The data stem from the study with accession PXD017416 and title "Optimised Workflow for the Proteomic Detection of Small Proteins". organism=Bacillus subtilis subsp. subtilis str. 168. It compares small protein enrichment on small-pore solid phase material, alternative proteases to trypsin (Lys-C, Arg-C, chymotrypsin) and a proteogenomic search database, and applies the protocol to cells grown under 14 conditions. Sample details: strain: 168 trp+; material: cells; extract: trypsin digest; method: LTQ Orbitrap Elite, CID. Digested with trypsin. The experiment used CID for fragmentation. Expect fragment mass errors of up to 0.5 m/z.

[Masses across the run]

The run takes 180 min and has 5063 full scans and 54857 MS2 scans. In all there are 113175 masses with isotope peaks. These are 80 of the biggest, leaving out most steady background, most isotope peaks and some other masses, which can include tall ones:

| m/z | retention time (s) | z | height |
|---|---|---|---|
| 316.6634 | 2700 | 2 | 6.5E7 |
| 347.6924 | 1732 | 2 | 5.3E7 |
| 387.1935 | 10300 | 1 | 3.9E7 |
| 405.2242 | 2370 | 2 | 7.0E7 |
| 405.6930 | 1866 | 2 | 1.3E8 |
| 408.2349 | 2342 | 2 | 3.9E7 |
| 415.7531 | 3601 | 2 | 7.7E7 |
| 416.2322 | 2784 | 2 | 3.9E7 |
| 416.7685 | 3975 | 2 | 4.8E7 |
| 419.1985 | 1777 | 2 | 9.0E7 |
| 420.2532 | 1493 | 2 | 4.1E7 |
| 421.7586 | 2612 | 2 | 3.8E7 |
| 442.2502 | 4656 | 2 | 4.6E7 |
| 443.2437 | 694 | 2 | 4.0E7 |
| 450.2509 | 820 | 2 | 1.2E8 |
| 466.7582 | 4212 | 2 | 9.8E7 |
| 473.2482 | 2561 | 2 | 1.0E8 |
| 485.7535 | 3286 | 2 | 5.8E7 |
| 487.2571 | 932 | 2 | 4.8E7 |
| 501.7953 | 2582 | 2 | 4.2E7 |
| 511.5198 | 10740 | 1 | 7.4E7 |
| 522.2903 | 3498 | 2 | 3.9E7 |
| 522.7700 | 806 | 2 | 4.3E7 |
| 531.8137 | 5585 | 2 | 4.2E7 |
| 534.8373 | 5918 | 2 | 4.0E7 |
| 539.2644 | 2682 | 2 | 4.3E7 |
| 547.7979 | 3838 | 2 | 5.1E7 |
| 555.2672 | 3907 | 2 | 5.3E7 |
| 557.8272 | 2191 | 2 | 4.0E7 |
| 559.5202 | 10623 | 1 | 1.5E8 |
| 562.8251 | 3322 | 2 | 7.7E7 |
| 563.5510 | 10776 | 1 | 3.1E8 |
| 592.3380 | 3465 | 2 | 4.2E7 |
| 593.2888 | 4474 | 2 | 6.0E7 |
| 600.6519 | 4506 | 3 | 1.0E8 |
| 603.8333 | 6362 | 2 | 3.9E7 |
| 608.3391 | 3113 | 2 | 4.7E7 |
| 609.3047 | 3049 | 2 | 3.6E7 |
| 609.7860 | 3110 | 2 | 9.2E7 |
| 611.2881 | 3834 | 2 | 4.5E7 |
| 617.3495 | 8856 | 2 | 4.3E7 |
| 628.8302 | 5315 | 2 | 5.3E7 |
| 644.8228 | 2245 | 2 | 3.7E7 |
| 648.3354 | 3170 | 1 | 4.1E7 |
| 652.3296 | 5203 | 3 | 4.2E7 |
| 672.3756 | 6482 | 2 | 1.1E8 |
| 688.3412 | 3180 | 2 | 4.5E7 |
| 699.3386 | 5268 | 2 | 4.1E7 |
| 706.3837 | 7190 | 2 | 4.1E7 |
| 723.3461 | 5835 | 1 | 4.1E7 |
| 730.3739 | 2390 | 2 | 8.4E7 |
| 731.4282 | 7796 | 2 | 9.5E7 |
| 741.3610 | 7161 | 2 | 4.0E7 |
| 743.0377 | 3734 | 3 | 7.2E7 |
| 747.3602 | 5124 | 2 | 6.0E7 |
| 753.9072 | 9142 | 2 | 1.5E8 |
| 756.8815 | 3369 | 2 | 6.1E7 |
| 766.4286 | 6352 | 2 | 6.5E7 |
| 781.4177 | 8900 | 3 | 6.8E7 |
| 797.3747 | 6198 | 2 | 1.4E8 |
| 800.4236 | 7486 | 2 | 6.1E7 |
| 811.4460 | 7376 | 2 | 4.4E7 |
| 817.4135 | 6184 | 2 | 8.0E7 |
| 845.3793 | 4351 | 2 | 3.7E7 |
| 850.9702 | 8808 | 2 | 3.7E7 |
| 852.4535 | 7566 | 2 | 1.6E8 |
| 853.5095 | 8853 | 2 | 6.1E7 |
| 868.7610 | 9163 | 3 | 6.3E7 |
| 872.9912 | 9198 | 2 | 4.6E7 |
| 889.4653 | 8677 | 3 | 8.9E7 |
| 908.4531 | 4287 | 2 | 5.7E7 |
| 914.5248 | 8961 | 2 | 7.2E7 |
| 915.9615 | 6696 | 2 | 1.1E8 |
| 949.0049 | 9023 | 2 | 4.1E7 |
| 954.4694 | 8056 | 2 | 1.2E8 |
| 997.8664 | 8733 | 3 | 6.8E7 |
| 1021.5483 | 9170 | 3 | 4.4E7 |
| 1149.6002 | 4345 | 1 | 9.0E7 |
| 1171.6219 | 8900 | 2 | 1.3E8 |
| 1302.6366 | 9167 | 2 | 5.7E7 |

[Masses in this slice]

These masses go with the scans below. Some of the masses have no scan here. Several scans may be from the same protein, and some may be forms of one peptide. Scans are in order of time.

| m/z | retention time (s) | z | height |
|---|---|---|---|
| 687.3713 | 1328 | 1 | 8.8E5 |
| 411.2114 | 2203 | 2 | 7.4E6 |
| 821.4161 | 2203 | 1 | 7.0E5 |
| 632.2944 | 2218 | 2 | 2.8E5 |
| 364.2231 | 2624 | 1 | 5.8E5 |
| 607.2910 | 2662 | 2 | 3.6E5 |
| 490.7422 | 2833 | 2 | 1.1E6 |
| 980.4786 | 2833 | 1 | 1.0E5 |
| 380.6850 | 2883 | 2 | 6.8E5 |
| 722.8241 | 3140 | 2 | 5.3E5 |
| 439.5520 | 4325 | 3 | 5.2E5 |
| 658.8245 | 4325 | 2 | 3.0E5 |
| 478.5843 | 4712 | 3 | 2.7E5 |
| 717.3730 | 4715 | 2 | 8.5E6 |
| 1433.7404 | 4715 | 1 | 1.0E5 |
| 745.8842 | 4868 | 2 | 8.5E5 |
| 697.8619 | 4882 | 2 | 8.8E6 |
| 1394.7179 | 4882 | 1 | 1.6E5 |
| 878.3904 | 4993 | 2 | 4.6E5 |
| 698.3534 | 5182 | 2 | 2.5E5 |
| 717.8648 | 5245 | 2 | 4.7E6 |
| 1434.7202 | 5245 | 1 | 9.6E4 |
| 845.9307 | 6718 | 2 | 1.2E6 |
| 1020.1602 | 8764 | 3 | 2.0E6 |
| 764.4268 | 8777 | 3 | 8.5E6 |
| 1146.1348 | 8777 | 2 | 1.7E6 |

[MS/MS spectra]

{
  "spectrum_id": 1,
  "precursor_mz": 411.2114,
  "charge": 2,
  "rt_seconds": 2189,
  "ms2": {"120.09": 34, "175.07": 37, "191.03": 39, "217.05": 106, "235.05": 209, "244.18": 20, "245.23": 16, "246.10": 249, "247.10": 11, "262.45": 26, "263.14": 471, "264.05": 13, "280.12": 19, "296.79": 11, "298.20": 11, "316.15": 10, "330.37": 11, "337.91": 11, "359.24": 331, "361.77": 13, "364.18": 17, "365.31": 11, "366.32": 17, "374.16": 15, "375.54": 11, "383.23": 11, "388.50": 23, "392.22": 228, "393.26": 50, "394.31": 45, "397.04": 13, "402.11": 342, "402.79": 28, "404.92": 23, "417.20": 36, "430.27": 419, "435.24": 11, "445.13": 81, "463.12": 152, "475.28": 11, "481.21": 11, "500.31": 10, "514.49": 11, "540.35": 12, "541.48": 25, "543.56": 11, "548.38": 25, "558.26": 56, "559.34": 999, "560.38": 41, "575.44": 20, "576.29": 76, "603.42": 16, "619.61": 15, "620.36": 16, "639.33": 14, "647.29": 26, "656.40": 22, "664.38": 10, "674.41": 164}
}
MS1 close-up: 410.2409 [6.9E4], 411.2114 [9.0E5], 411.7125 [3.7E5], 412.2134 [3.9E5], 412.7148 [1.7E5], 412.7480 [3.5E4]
Call: FDEAIAR
Certainty: 0.99
Close rivals: none found
Source protein: Phosphoenolpyruvate-protein phosphotransferase (ptsI, P08838)
Identified fragments: 559.34 [y5] | 263.14 [b2] | 430.27 [y4] | 402.11 [p-H2O^2+] | 359.24 [y3] | 246.10 [y2] | 392.22 [b3] | 235.05 [a2] | 674.41 [y6] | 463.12 [b4] | 445.13 [b4-H2O] | 576.29 [b5] | 558.26 [b5-H2O] | 393.26 [b3 M+1] | 560.38 [y5 M+1] | 175.07 [y1] | 647.29 [b6] | 656.40 [y6-H2O]

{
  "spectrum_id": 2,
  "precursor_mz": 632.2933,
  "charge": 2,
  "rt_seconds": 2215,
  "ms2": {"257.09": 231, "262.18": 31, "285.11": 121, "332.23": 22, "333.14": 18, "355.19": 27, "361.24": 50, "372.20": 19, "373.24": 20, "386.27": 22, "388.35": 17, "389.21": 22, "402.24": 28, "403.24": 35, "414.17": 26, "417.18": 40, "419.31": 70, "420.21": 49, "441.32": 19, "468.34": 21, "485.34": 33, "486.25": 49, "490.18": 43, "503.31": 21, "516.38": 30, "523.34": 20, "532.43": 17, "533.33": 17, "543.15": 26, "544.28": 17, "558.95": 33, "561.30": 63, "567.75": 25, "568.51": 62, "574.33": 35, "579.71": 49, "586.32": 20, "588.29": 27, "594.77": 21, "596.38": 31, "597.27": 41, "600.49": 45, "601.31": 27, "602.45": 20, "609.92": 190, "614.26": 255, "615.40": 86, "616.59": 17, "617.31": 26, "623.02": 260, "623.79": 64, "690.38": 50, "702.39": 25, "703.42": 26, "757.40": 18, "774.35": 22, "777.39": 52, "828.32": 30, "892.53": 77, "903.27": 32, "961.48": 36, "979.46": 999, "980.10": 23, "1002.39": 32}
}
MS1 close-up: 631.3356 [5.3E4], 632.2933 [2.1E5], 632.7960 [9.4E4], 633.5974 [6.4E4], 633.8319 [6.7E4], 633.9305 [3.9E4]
Call: [Carbamidomethyl]-NISDSEAEVSR
Certainty: 0.65
Close rivals: none found
Source protein: Phosphoenolpyruvate-protein phosphotransferase (ptsI, P08838), if the peptide is right
Identified fragments: 979.46 [y9] | 623.02 [p-H2O^2+] | 257.09 [a2] | 285.11 [b2] | 561.30 [y5] | 777.39 [y7] | 690.38 [y6] | 361.24 [y3] | 961.48 [y9-H2O] | 574.33 [b5] | 1002.39 [b9] | 262.18 [y2] | 355.19 [b3-NH3] | 703.42 [b6] | 774.35 [b7] | 372.20 [b3]

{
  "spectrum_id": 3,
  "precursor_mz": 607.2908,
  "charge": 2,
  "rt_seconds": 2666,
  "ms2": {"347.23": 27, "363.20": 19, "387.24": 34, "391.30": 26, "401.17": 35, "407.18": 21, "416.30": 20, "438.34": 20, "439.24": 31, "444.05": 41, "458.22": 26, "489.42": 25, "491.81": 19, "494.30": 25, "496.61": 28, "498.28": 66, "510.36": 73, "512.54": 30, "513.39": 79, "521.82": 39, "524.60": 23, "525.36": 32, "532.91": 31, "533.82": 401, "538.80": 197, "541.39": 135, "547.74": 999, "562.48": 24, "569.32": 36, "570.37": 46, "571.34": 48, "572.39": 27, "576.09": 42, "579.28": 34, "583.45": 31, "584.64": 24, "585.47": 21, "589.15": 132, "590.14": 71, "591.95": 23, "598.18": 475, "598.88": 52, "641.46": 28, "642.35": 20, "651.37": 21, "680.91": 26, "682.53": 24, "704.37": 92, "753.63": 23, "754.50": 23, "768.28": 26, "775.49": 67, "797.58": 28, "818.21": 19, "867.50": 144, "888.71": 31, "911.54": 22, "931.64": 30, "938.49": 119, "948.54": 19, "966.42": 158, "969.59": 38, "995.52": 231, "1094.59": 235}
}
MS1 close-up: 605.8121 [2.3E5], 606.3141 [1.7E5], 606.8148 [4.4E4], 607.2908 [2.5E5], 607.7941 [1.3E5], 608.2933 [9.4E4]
Call: KEEGPYYAGVT
Certainty: 0.99
Close rivals: none found
Source protein: Uncharacterized protein YwhD (ywhD, P70996)
Identified fragments: 547.74 [b10^2+] | 598.18 [p-H2O^2+] | 1094.59 [b10] | 995.52 [b9] | 538.80 [b10-H2O^2+] | 867.50 [b7] | 541.39 [b5] | 938.49 [b8] | 704.37 [b6] | 510.36 [y5] | 387.24 [b3] | 347.23 [y4] | 416.30 [a4]

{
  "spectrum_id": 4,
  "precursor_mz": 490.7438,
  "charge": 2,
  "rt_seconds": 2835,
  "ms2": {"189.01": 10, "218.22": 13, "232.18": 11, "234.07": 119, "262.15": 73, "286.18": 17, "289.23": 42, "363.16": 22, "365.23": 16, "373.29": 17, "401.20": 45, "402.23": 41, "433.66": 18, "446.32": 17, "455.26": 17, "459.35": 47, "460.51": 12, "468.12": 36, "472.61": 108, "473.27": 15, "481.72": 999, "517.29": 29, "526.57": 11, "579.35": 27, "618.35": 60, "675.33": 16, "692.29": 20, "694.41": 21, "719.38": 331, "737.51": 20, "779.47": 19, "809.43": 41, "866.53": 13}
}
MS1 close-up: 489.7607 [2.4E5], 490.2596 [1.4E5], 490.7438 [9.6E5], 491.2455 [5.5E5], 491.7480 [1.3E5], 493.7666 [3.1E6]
Call: [Carbamidomethyl]-GFTTDIGGR
Certainty: 0.85
Close rivals: none found
Source protein: Phosphoenolpyruvate-protein phosphotransferase (ptsI, P08838)
Identified fragments: 481.72 [p-H2O^2+] | 719.38 [y7] | 234.07 [a2] | 262.15 [b2] | 618.35 [y6] | 289.23 [y3] | 517.29 [y5] | 579.35 [b5] | 363.16 [b3] | 692.29 [b6] | 232.18 [y2]

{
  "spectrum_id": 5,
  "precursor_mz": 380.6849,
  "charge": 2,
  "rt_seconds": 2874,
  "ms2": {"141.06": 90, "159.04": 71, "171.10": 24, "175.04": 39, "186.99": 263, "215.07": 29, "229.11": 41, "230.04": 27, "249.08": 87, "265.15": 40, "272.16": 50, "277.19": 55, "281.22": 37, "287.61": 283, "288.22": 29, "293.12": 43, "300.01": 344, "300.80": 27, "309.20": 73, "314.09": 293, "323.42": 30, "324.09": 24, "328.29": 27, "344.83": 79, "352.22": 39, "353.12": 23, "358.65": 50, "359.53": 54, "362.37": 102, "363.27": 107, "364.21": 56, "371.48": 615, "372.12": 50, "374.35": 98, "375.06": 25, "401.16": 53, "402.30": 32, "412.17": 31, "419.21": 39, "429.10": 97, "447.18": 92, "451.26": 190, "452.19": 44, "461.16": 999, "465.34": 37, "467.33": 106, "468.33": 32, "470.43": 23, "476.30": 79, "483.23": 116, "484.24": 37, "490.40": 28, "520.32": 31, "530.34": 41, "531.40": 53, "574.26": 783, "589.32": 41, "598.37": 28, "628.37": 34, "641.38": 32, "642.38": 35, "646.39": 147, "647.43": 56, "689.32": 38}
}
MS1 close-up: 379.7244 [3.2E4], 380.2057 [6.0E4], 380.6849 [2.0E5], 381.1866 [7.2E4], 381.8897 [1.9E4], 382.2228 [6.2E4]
Call: ADIFSAH
Certainty: 0.90
Close rivals: none found
Source protein: Phosphoenolpyruvate-protein phosphotransferase (ptsI, P08838)
Identified fragments: 461.16 [y4] | 574.26 [y5] | 371.48 [p-H2O^2+] | 300.01 [b3] | 314.09 [y3] | 287.61 [y5^2+] | 186.99 [b2] | 429.10 [b4-H2O] | 447.18 [b4] | 159.04 [a2] | 272.16 [a3] | 689.32 [y6]

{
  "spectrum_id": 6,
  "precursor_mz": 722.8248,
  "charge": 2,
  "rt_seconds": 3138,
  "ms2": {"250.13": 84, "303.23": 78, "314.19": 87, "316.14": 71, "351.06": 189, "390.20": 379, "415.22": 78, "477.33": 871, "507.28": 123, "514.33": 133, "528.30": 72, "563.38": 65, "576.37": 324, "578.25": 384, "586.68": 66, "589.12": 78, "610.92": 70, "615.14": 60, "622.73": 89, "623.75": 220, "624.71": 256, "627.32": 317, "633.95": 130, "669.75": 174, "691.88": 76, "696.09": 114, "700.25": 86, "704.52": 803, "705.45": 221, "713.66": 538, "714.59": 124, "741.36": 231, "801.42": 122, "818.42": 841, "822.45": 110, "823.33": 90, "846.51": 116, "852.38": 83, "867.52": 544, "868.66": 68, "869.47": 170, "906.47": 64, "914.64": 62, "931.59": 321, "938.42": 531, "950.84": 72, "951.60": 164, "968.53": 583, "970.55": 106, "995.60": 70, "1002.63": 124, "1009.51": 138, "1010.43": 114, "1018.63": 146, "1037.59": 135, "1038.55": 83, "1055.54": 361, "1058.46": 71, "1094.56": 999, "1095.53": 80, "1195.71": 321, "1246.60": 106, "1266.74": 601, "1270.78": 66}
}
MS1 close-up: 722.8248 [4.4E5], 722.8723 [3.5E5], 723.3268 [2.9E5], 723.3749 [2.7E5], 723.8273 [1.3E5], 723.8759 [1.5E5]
Compared with scan 3, the neutral mass is about 231.07 Da heavier. Shared peaks include that scan's b6, b7, b8, b9 and b10. Moved by the same mass: that scan's y4 to 578.25 (y6 here), y5 to 741.36 (y7 here).
Call: KEEGPYYAGVTAC[Carbamidomethyl]
Certainty: 0.99
Close rivals: none found
Source protein: Uncharacterized protein YwhD (ywhD, P70996)
Identified fragments: 1094.56 [b10] | 704.52 [b6] | 1266.74 [b12] | 867.52 [b7] | 713.66 [p-H2O^2+] | 938.42 [b8] | 578.25 [y6] | 1195.71 [b11] | 741.36 [y7] | 705.45 [b6 M+1] | 351.06 [y3] | 633.95 [b12^2+] | 507.28 [y5] | 250.13 [y2] | 1095.53 [b10 M+1] | 1058.46 [y10] | 995.60 [b9] | 868.66 [b7 M+1]

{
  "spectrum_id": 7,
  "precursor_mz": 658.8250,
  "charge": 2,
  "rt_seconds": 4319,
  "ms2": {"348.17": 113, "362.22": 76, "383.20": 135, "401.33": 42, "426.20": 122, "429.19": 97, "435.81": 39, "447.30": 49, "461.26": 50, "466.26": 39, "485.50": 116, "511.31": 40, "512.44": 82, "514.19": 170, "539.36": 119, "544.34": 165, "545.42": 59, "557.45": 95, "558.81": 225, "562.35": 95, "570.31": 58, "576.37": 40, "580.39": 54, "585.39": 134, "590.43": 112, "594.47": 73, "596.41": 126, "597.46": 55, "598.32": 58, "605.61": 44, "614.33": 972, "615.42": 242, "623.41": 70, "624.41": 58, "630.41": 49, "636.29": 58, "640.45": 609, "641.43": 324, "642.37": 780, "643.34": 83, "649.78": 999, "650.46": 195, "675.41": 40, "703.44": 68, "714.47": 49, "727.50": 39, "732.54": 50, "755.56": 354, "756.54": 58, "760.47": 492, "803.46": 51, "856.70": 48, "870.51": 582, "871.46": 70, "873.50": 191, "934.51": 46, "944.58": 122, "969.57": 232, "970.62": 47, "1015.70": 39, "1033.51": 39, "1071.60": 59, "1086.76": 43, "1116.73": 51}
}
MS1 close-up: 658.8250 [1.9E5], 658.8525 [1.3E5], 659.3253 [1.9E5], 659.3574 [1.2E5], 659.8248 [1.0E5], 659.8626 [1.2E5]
Call: EAFVDIGAMHAR
Certainty: 0.99
Close rivals: none found
Source protein: Uncharacterized protein YwhD (ywhD, P70996)
Identified fragments: 649.78 [p-H2O^2+] | 642.37 [y6] | 870.51 [y8] | 755.56 [y7] | 969.57 [y9] | 558.81 [y10^2+] | 514.19 [y4] | 544.34 [b5-H2O] | 383.20 [y3] | 585.39 [y5] | 485.50 [y9^2+] | 348.17 [b3] | 429.19 [b4-H2O] | 562.35 [b5] | 643.34 [y6 M+1] | 594.47 [y11^2+] | 871.46 [y8 M+1] | 545.42 [b5-H2O M+1] | 1071.60 [b10] | 756.54 [y7 M+1] | 1116.73 [y10] | 803.46 [b8] | 732.54 [b7] | 447.30 [b4] | 714.47 [b7-H2O] | 970.62 [y9 M+1] | 934.51 [b9] | 675.41 [b6] | 435.81 [y8^2+]

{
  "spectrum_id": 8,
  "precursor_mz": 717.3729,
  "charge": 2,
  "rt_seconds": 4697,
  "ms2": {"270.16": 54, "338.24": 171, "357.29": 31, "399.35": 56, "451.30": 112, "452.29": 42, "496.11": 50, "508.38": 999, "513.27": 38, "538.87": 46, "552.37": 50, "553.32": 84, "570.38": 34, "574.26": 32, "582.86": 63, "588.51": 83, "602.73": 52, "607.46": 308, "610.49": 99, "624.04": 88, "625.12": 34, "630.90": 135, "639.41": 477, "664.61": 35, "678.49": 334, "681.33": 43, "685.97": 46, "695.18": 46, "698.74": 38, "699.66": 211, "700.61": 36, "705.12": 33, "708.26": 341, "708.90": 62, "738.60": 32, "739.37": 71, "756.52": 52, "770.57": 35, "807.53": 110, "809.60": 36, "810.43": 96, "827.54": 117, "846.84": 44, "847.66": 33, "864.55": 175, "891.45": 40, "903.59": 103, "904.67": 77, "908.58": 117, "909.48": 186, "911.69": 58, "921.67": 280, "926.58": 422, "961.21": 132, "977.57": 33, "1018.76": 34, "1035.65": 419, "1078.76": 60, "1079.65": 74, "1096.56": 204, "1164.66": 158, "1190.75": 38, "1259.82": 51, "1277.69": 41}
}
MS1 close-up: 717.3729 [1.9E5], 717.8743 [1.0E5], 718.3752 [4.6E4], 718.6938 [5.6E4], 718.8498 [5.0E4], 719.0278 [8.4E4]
Call: GVLENGGEAVGLYR
Certainty: 0.99
Close rivals: none found
Source protein: Phosphoenolpyruvate-protein phosphotransferase (ptsI, P08838)
Identified fragments: 508.38 [y4] | 639.41 [y12^2+] | 926.58 [b10] | 1035.65 [y10] | 708.26 [p-H2O^2+] | 678.49 [y6] | 607.46 [y5] | 921.67 [y9] | 1096.56 [b12] | 909.48 [b10-NH3] | 864.55 [y8] | 338.24 [y2] | 1164.66 [y11] | 827.54 [b9] | 908.58 [b10-H2O] | 451.30 [y3] | 807.53 [y7] | 903.59 [y9-H2O] | 810.43 [b9-NH3] | 553.32 [b6-NH3] | 904.67 [y9-H2O M+1] | 1079.65 [b12-NH3] | 739.37 [b8-NH3] | 582.86 [y11^2+] | 1078.76 [b12-H2O] | 399.35 [b4] | 270.16 [b3] | 756.52 [b8] | 552.37 [b6-H2O] | 452.29 [y3 M+1] | 1277.69 [y12] | 513.27 [b5] | 809.60 [b9-H2O] | 570.38 [b6]

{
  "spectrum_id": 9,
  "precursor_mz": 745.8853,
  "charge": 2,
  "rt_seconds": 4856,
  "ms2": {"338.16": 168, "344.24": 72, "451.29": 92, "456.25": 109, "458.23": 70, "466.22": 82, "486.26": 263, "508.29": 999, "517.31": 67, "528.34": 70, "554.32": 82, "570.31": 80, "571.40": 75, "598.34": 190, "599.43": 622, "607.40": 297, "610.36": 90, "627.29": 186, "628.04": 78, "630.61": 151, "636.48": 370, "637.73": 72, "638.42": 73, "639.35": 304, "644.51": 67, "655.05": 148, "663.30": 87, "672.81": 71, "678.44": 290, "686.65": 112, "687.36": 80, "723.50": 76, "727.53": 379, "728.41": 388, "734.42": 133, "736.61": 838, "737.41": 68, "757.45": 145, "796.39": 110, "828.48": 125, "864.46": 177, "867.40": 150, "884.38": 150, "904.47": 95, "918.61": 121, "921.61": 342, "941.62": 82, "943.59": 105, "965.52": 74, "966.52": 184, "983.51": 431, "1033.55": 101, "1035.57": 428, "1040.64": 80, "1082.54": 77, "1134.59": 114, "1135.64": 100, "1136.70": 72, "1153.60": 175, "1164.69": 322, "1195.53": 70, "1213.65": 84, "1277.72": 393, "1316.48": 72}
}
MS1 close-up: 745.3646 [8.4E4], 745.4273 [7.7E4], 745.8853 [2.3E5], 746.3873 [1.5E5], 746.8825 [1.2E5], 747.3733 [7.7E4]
Compared with scan 8, this peptide measures about 57.02 Da heavier. Shared peaks include scan 8's y5, y6, y8, y9, y10, y11, y12 and y12^2+. Shifted by that mass: that scan's b4 to 456.25, b5 to 570.31, b6 to 627.29, b9 to 884.38, b10 to 983.51.
Call: [Carbamidomethyl]-GVLENGGEAVGLYR
Certainty: 0.65
Close rivals: none found
Source protein: Phosphoenolpyruvate-protein phosphotransferase (ptsI, P08838), if the peptide is right
Identified fragments: 508.29 [y4] | 736.61 [p-H2O^2+] | 983.51 [b10] | 1035.57 [y10] | 1277.72 [y12] | 921.61 [y9] | 1164.69 [y11] | 639.35 [y12^2+] | 607.40 [y5] | 678.44 [y6] | 627.29 [b6] | 966.52 [b10-NH3] | 864.46 [y8] | 1153.60 [b12] | 338.16 [y2] | 884.38 [b9] | 867.40 [b9-NH3] | 796.39 [b8-NH3] | 456.25 [b4] | 904.47 [y9-NH3] | 451.29 [y3] | 610.36 [b6-NH3] | 1040.64 [b11] | 570.31 [b5] | 965.52 [b10-H2O]

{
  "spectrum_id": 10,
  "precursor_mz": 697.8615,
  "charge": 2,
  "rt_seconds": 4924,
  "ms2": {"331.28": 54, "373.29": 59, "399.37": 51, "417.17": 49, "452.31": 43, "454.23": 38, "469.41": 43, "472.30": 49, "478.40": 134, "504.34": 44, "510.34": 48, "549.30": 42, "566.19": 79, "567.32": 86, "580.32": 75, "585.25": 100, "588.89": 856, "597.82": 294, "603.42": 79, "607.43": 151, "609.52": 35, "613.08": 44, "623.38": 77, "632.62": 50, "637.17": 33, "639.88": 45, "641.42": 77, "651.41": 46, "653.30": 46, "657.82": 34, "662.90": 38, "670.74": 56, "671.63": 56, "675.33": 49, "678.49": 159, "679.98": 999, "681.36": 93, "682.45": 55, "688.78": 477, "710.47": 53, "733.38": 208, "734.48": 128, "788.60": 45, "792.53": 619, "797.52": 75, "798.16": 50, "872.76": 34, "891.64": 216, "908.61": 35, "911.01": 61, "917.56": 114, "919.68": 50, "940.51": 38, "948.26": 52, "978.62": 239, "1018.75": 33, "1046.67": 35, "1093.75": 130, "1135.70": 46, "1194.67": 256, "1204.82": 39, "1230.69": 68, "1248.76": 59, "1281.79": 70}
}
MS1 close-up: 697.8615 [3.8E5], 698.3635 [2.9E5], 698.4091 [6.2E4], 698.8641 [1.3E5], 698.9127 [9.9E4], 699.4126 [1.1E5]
Call: ISTDSVNAEFALK
Certainty: 0.99
Close rivals: none found
Source protein: Phosphoenolpyruvate-protein phosphotransferase (ptsI, P08838)
Identified fragments: 588.89 [y11-H2O^2+] | 792.53 [y7] | 688.78 [p-H2O^2+] | 597.82 [y11^2+] | 1194.67 [y11] | 978.62 [y9] | 891.64 [y8] | 678.49 [y6] | 607.43 [y5] | 478.40 [y4] | 1093.75 [y10] | 917.56 [b9] | 585.25 [b6-H2O] | 603.42 [b6] | 641.42 [y12^2+] | 1281.79 [y12] | 1230.69 [b12-H2O] | 1248.76 [b12] | 331.28 [y3] | 399.37 [b4-H2O] | 417.17 [b4] | 1135.70 [b11] | 788.60 [b8] | 504.34 [b5] | 1046.67 [b10-H2O]

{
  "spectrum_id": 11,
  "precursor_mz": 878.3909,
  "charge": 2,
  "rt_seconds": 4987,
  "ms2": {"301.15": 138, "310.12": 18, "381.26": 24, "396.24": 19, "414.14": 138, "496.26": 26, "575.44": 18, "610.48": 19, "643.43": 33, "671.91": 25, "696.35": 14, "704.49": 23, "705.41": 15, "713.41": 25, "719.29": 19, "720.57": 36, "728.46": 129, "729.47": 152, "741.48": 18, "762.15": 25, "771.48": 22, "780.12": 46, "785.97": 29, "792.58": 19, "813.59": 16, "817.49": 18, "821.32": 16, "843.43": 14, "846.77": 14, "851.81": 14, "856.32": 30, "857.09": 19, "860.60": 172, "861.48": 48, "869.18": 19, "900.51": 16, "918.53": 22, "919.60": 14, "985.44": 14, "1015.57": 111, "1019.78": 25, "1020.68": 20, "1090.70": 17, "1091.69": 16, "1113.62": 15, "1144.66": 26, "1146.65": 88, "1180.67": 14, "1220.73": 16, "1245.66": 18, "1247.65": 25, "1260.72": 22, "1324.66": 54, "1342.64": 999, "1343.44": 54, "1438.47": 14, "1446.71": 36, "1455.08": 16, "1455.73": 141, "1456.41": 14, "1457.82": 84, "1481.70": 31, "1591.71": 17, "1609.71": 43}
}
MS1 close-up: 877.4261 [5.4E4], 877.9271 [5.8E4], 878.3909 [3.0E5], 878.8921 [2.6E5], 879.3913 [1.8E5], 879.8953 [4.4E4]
Call: [Carbamidomethyl]-DQLPTEDEQFDAYK
Certainty: 0.65
Close rivals: D[Carbamidomethyl]QLPTEDEQFDAYK (0.05)
Source protein: Phosphoenolpyruvate-protein phosphotransferase (ptsI, P08838), if the peptide is right
Identified fragments (top candidate): 1342.64 [y11] | 1455.73 [y12] | 301.15 [b2] | 414.14 [b3] | 728.46 [y12^2+] | 1015.57 [y8] | 1324.66 [y11-H2O] | 1609.71 [b13] | 1446.71 [b12] | 643.43 [y5] | 856.32 [b7] | 496.26 [y4] | 1144.66 [y9] | 713.41 [a6] | 671.91 [y11^2+] | 381.26 [y3] | 771.48 [y6] | 1260.72 [b10]

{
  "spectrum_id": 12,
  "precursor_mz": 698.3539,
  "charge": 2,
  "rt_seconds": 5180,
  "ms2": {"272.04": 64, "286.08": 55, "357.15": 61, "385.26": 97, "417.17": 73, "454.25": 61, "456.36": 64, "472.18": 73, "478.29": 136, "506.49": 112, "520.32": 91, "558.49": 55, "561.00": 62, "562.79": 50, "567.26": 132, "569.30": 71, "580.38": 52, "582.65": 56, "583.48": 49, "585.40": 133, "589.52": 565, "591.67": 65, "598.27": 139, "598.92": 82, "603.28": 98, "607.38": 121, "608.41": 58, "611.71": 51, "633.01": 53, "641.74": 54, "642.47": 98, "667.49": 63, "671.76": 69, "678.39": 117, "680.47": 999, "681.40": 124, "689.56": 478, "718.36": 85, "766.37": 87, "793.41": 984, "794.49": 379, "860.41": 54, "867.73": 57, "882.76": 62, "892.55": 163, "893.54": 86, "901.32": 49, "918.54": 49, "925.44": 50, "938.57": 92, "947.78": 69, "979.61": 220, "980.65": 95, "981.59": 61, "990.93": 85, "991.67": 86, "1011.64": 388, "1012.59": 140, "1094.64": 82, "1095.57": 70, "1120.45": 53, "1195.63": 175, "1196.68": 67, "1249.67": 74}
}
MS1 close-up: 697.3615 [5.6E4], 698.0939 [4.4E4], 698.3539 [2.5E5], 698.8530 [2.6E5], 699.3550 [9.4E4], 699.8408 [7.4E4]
Against scan 10, this peptide measures about 0.98 Da heavier. Recurring here: scan 10's b4, b6, y4, y5, y6, y11^2+ and y12^2+.
Call: ISTDSVN[Deamidated]AEFALK
Certainty: 0.99
Close rivals: none found
Source protein: Phosphoenolpyruvate-protein phosphotransferase (ptsI, P08838)
Identified fragments: 793.41 [y7] | 589.52 [y11-H2O^2+] | 689.56 [p-H2O^2+] | 794.49 [y7 M+1] | 979.61 [y9] | 1195.63 [y11] | 892.55 [y8] | 598.27 [y11^2+] | 478.29 [y4] | 585.40 [b6-H2O] | 607.38 [y5] | 678.39 [y6] | 603.28 [b6] | 980.65 [y9 M+1] | 893.54 [y8 M+1] | 718.36 [b7] | 1094.64 [y10] | 1249.67 [b12] | 417.17 [b4] | 1095.57 [y10 M+1] | 1196.68 [y11 M+1] | 608.41 [y5 M+1] | 641.74 [y12^2+] | 901.32 [b9-NH3] | 918.54 [b9]

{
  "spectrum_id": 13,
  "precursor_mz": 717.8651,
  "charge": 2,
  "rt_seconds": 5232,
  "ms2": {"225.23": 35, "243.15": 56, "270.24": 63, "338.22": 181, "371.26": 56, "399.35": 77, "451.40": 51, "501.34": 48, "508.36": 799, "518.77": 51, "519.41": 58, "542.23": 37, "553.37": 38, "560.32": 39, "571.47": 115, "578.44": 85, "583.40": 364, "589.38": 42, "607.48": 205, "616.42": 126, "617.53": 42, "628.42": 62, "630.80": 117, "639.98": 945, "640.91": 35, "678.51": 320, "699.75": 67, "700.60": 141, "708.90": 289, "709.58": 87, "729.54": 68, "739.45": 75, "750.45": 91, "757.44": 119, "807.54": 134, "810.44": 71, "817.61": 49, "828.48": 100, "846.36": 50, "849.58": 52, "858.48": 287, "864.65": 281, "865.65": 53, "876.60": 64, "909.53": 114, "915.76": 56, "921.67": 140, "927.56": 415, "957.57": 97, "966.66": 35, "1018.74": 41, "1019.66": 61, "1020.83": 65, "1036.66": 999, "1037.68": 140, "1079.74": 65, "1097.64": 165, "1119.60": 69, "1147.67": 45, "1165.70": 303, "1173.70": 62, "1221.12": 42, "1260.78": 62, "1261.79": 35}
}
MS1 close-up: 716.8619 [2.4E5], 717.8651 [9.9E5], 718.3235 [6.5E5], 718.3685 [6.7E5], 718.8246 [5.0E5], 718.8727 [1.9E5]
Compared with scan 8, this peptide measures about 0.98 Da heavier. Recurring here: that scan's y2, y3, y4, y5, y6, y7, y8 and y9.
Call: GVLEN[Deamidated]GGEAVGLYR
Certainty: 0.99
Close rivals: none found
Source protein: Phosphoenolpyruvate-protein phosphotransferase (ptsI, P08838)
Identified fragments: 1036.66 [y10] | 639.98 [y12^2+] | 508.36 [y4] | 927.56 [b10] | 583.40 [y11^2+] | 678.51 [y6] | 1165.70 [y11] | 708.90 [p-H2O^2+] | 864.65 [y8] | 607.48 [y5] | 338.22 [y2] | 1097.64 [b12] | 921.67 [y9] | 1037.68 [y10 M+1] | 807.54 [y7] | 757.44 [b8] | 571.47 [b6] | 909.53 [b10-H2O] | 828.48 [b9] | 399.35 [b4] | 739.45 [b8-H2O] | 810.44 [b9-H2O] | 729.54 [a8] | 1079.74 [b12-H2O] | 270.24 [b3] | 628.42 [b7] | 1019.66 [y10-NH3] | 371.26 [a4] | 865.65 [y8 M+1] | 451.40 [y3] | 1147.67 [y11-H2O] | 589.38 [y5-H2O] | 1018.74 [y10-H2O] | 553.37 [b6-H2O] | 966.66 [b11-H2O]

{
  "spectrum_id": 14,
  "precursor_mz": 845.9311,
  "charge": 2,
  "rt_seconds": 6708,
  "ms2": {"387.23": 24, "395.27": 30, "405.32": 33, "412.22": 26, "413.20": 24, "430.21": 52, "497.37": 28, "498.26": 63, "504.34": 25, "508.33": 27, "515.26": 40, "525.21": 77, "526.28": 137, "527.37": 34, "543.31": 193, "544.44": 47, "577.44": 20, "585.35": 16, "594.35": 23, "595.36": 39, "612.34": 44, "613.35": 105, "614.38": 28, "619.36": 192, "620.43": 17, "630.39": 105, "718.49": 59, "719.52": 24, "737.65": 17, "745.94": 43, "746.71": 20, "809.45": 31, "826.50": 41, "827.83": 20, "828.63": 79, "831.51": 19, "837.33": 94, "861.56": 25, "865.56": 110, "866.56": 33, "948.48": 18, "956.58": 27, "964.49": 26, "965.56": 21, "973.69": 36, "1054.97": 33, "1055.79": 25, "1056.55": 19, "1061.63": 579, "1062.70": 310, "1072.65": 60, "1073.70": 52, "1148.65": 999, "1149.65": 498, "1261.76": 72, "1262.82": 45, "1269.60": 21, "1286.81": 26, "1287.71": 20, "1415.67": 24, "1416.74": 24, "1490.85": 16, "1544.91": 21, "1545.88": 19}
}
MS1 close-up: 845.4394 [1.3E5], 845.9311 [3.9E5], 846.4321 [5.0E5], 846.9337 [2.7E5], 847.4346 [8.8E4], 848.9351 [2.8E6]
Call: SLDNISPVFVDVEEK
Certainty: 0.99
Close rivals: none found
Source protein: Uncharacterized protein YwhD (ywhD, P70996)
Identified fragments: 1148.65 [y10] | 1061.63 [y9] | 1149.65 [y10 M+1] | 1062.70 [y9 M+1] | 543.31 [b5] | 619.36 [y5] | 526.28 [b5-NH3] | 865.56 [y7] | 630.39 [b6] | 613.35 [b6-NH3] | 837.33 [p-H2O^2+] | 1261.76 [y11] | 1072.65 [b10] | 718.49 [y6] | 430.21 [b4] | 1073.70 [b10 M+1] | 544.44 [b5 M+1] | 1262.82 [y11 M+1] | 612.34 [b6-H2O] | 745.94 [y13^2+] | 826.50 [b8] | 515.26 [a5] | 973.69 [b9] | 527.37 [b5-NH3 M+1] | 405.32 [y3] | 866.56 [y7 M+1] | 809.45 [b8-NH3] | 614.38 [b6-NH3 M+1] | 956.58 [b9-NH3] | 1286.81 [b12] | 412.22 [b4-H2O] | 964.49 [y8] | 504.34 [y4] | 387.23 [y3-H2O] | 1415.67 [b13] | 719.52 [y6 M+1] | 1416.74 [b13 M+1] | 1544.91 [b14] | 1287.71 [b12 M+1] | 1545.88 [b14 M+1] | 620.43 [y5 M+1] | 1490.85 [y13]

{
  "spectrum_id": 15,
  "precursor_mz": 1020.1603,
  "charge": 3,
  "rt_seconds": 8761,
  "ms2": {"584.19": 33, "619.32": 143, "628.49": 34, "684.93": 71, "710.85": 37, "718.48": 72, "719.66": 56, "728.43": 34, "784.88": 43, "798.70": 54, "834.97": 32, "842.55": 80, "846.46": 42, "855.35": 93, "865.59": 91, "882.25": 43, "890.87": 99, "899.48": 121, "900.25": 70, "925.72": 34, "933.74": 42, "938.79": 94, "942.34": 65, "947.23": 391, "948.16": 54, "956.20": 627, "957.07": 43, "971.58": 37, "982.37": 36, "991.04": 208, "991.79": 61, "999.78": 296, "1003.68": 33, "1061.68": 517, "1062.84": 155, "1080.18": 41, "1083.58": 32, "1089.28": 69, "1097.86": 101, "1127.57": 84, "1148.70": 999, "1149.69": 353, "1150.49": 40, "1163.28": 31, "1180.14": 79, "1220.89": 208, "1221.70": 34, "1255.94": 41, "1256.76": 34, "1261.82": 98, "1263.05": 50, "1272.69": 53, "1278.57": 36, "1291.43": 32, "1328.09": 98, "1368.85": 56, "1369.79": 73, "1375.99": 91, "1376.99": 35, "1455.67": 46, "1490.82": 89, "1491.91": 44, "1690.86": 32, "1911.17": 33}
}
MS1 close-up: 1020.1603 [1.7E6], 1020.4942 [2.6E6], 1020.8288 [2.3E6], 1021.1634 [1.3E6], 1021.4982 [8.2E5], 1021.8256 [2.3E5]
Compared with scan 14, this peptide measures about 1367.61 Da heavier. Recurring here: scan 14's y5, y6, y7, y9, y10, y11 and y13.
Call: SDPTDGHGGFGVGALSLDNISPVFVDVEEK
Certainty: 0.99
Close rivals: none found
Source protein: Uncharacterized protein YwhD (ywhD, P70996)
Identified fragments: 1148.70 [y10] | 956.20 [b20^2+] | 1061.68 [y9] | 947.23 [b20-H2O^2+ or y28-H2O^3+] | 1149.69 [y10 M+1] | 999.78 [b21^2+] | 1220.89 [b25^2+] | 1062.84 [y9 M+1] | 619.32 [y5] | 899.48 [b19^2+] | 1097.86 [b23^2+] | 890.87 [b19-H2O^2+ or b19-NH3^2+] | 1328.09 [b27^2+] | 1261.82 [y11] | 865.59 [y7] | 1375.99 [y12] | 1490.82 [y13] | 1127.57 [b12] | 842.55 [b18^2+] | 718.48 [y6] | 684.93 [b15^2+] | 1368.85 [b15] | 1455.67 [b16] | 1491.91 [y13 M+1] | 971.58 [b10] | 1376.99 [y12 M+1] | 728.43 [b16^2+] | 628.49 [b14^2+] | 1690.86 [y15]

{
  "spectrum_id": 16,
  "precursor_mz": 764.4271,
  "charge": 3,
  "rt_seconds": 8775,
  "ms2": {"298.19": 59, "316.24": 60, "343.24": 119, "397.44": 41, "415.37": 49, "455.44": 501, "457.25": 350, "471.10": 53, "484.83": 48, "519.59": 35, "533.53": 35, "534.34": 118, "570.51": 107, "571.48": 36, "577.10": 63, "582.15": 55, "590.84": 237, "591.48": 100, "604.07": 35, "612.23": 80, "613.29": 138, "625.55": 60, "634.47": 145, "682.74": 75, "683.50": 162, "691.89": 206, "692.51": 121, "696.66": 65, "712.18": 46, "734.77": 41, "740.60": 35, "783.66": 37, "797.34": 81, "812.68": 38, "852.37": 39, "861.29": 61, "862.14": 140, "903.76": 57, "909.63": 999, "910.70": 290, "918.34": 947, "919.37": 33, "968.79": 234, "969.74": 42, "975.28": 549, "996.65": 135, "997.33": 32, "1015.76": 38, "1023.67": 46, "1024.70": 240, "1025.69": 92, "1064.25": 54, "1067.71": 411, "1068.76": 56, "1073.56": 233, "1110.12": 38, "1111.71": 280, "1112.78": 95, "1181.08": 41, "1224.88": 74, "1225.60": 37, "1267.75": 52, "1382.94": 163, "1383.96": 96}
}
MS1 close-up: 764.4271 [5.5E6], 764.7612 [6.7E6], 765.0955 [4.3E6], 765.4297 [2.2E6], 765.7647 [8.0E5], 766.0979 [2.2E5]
Call: ADIFSAHLLVLSDPELLNPVK
Certainty: 0.99
Close rivals: none found
Source protein: Phosphoenolpyruvate-protein phosphotransferase (ptsI, P08838)
Identified fragments: 909.63 [y8] | 918.34 [b17^2+] | 975.28 [b18^2+] | 455.44 [y8^2+] | 1067.71 [b10] | 457.25 [y4] | 910.70 [y8 M+1] | 1111.71 [y10] | 1024.70 [y9] | 590.84 [b11^2+] | 1073.56 [b20^2+] | 691.89 [b13^2+] | 1382.94 [b13] | 683.50 [y6] | 634.47 [b12^2+] | 613.29 [y11^2+] | 996.65 [y18^2+] | 343.24 [y3] | 534.34 [b5] | 570.51 [y5] | 1383.96 [b13 M+1] | 1112.78 [y10 M+1] | 1025.69 [y9 M+1] | 1224.88 [y11] | 625.55 [b12-H2O^2+] | 1068.76 [b10 M+1] | 1064.25 [b20-H2O^2+] | 1267.75 [b12] | 484.83 [b9^2+] | 1023.67 [b19^2+] | 812.68 [y7] | 571.48 [y5 M+1] | 604.07 [y11-H2O^2+] | 740.60 [b14^2+]

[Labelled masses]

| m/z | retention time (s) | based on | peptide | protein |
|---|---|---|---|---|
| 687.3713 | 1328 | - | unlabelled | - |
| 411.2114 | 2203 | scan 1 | FDEAIAR | ptsI |
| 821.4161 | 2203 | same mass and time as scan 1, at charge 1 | FDEAIAR | ptsI |
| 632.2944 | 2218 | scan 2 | [Carbamidomethyl]-NISDSEAEVSR (uncertain) | ptsI, if the peptide is right |
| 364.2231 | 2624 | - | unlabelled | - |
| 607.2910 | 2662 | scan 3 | KEEGPYYAGVT | ywhD |
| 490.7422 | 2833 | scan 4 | [Carbamidomethyl]-GFTTDIGGR | ptsI |
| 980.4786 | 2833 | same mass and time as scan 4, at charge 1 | [Carbamidomethyl]-GFTTDIGGR | ptsI |
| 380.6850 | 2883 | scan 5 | ADIFSAH | ptsI |
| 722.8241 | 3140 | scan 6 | KEEGPYYAGVTAC[Carbamidomethyl] | ywhD |
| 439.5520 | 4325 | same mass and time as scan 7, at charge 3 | EAFVDIGAMHAR | ywhD |
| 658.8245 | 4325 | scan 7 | EAFVDIGAMHAR | ywhD |
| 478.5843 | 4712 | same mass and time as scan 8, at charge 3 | GVLENGGEAVGLYR | ptsI |
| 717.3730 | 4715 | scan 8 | GVLENGGEAVGLYR | ptsI |
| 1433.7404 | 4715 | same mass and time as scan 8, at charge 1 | GVLENGGEAVGLYR | ptsI |
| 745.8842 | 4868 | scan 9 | [Carbamidomethyl]-GVLENGGEAVGLYR (uncertain) | ptsI, if the peptide is right |
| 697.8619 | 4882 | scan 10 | ISTDSVNAEFALK | ptsI |
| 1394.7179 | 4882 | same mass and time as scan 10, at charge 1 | ISTDSVNAEFALK | ptsI |
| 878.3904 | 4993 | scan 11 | [Carbamidomethyl]-DQLPTEDEQFDAYK (uncertain) | ptsI, if the peptide is right |
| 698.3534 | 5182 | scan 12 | ISTDSVN[Deamidated]AEFALK | ptsI |
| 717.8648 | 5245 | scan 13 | GVLEN[Deamidated]GGEAVGLYR | ptsI |
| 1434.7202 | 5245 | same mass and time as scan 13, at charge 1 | GVLEN[Deamidated]GGEAVGLYR | ptsI |
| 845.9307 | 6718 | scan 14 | SLDNISPVFVDVEEK | ywhD |
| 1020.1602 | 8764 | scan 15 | SDPTDGHGGFGVGALSLDNISPVFVDVEEK | ywhD |
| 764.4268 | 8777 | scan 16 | ADIFSAHLLVLSDPELLNPVK | ptsI |
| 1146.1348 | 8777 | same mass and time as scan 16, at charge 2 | ADIFSAHLLVLSDPELLNPVK | ptsI |

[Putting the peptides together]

- Scans 1, 4, 5, 8, 10, 12, 13 and 16: 6 peptides of Phosphoenolpyruvate-protein phosphotransferase (ptsI, P08838). These scans cover residues 43-49, 70-90, 93-105, 178-186 and 283-296 of its 570 residues. Scans 2, 9 and 11 may belong here too.
- Scans 3, 6, 7, 14 and 15: 5 peptides of Uncharacterized protein YwhD (ywhD, P70996). These scans cover residues 16-57 and 89-101 of its 172 residues.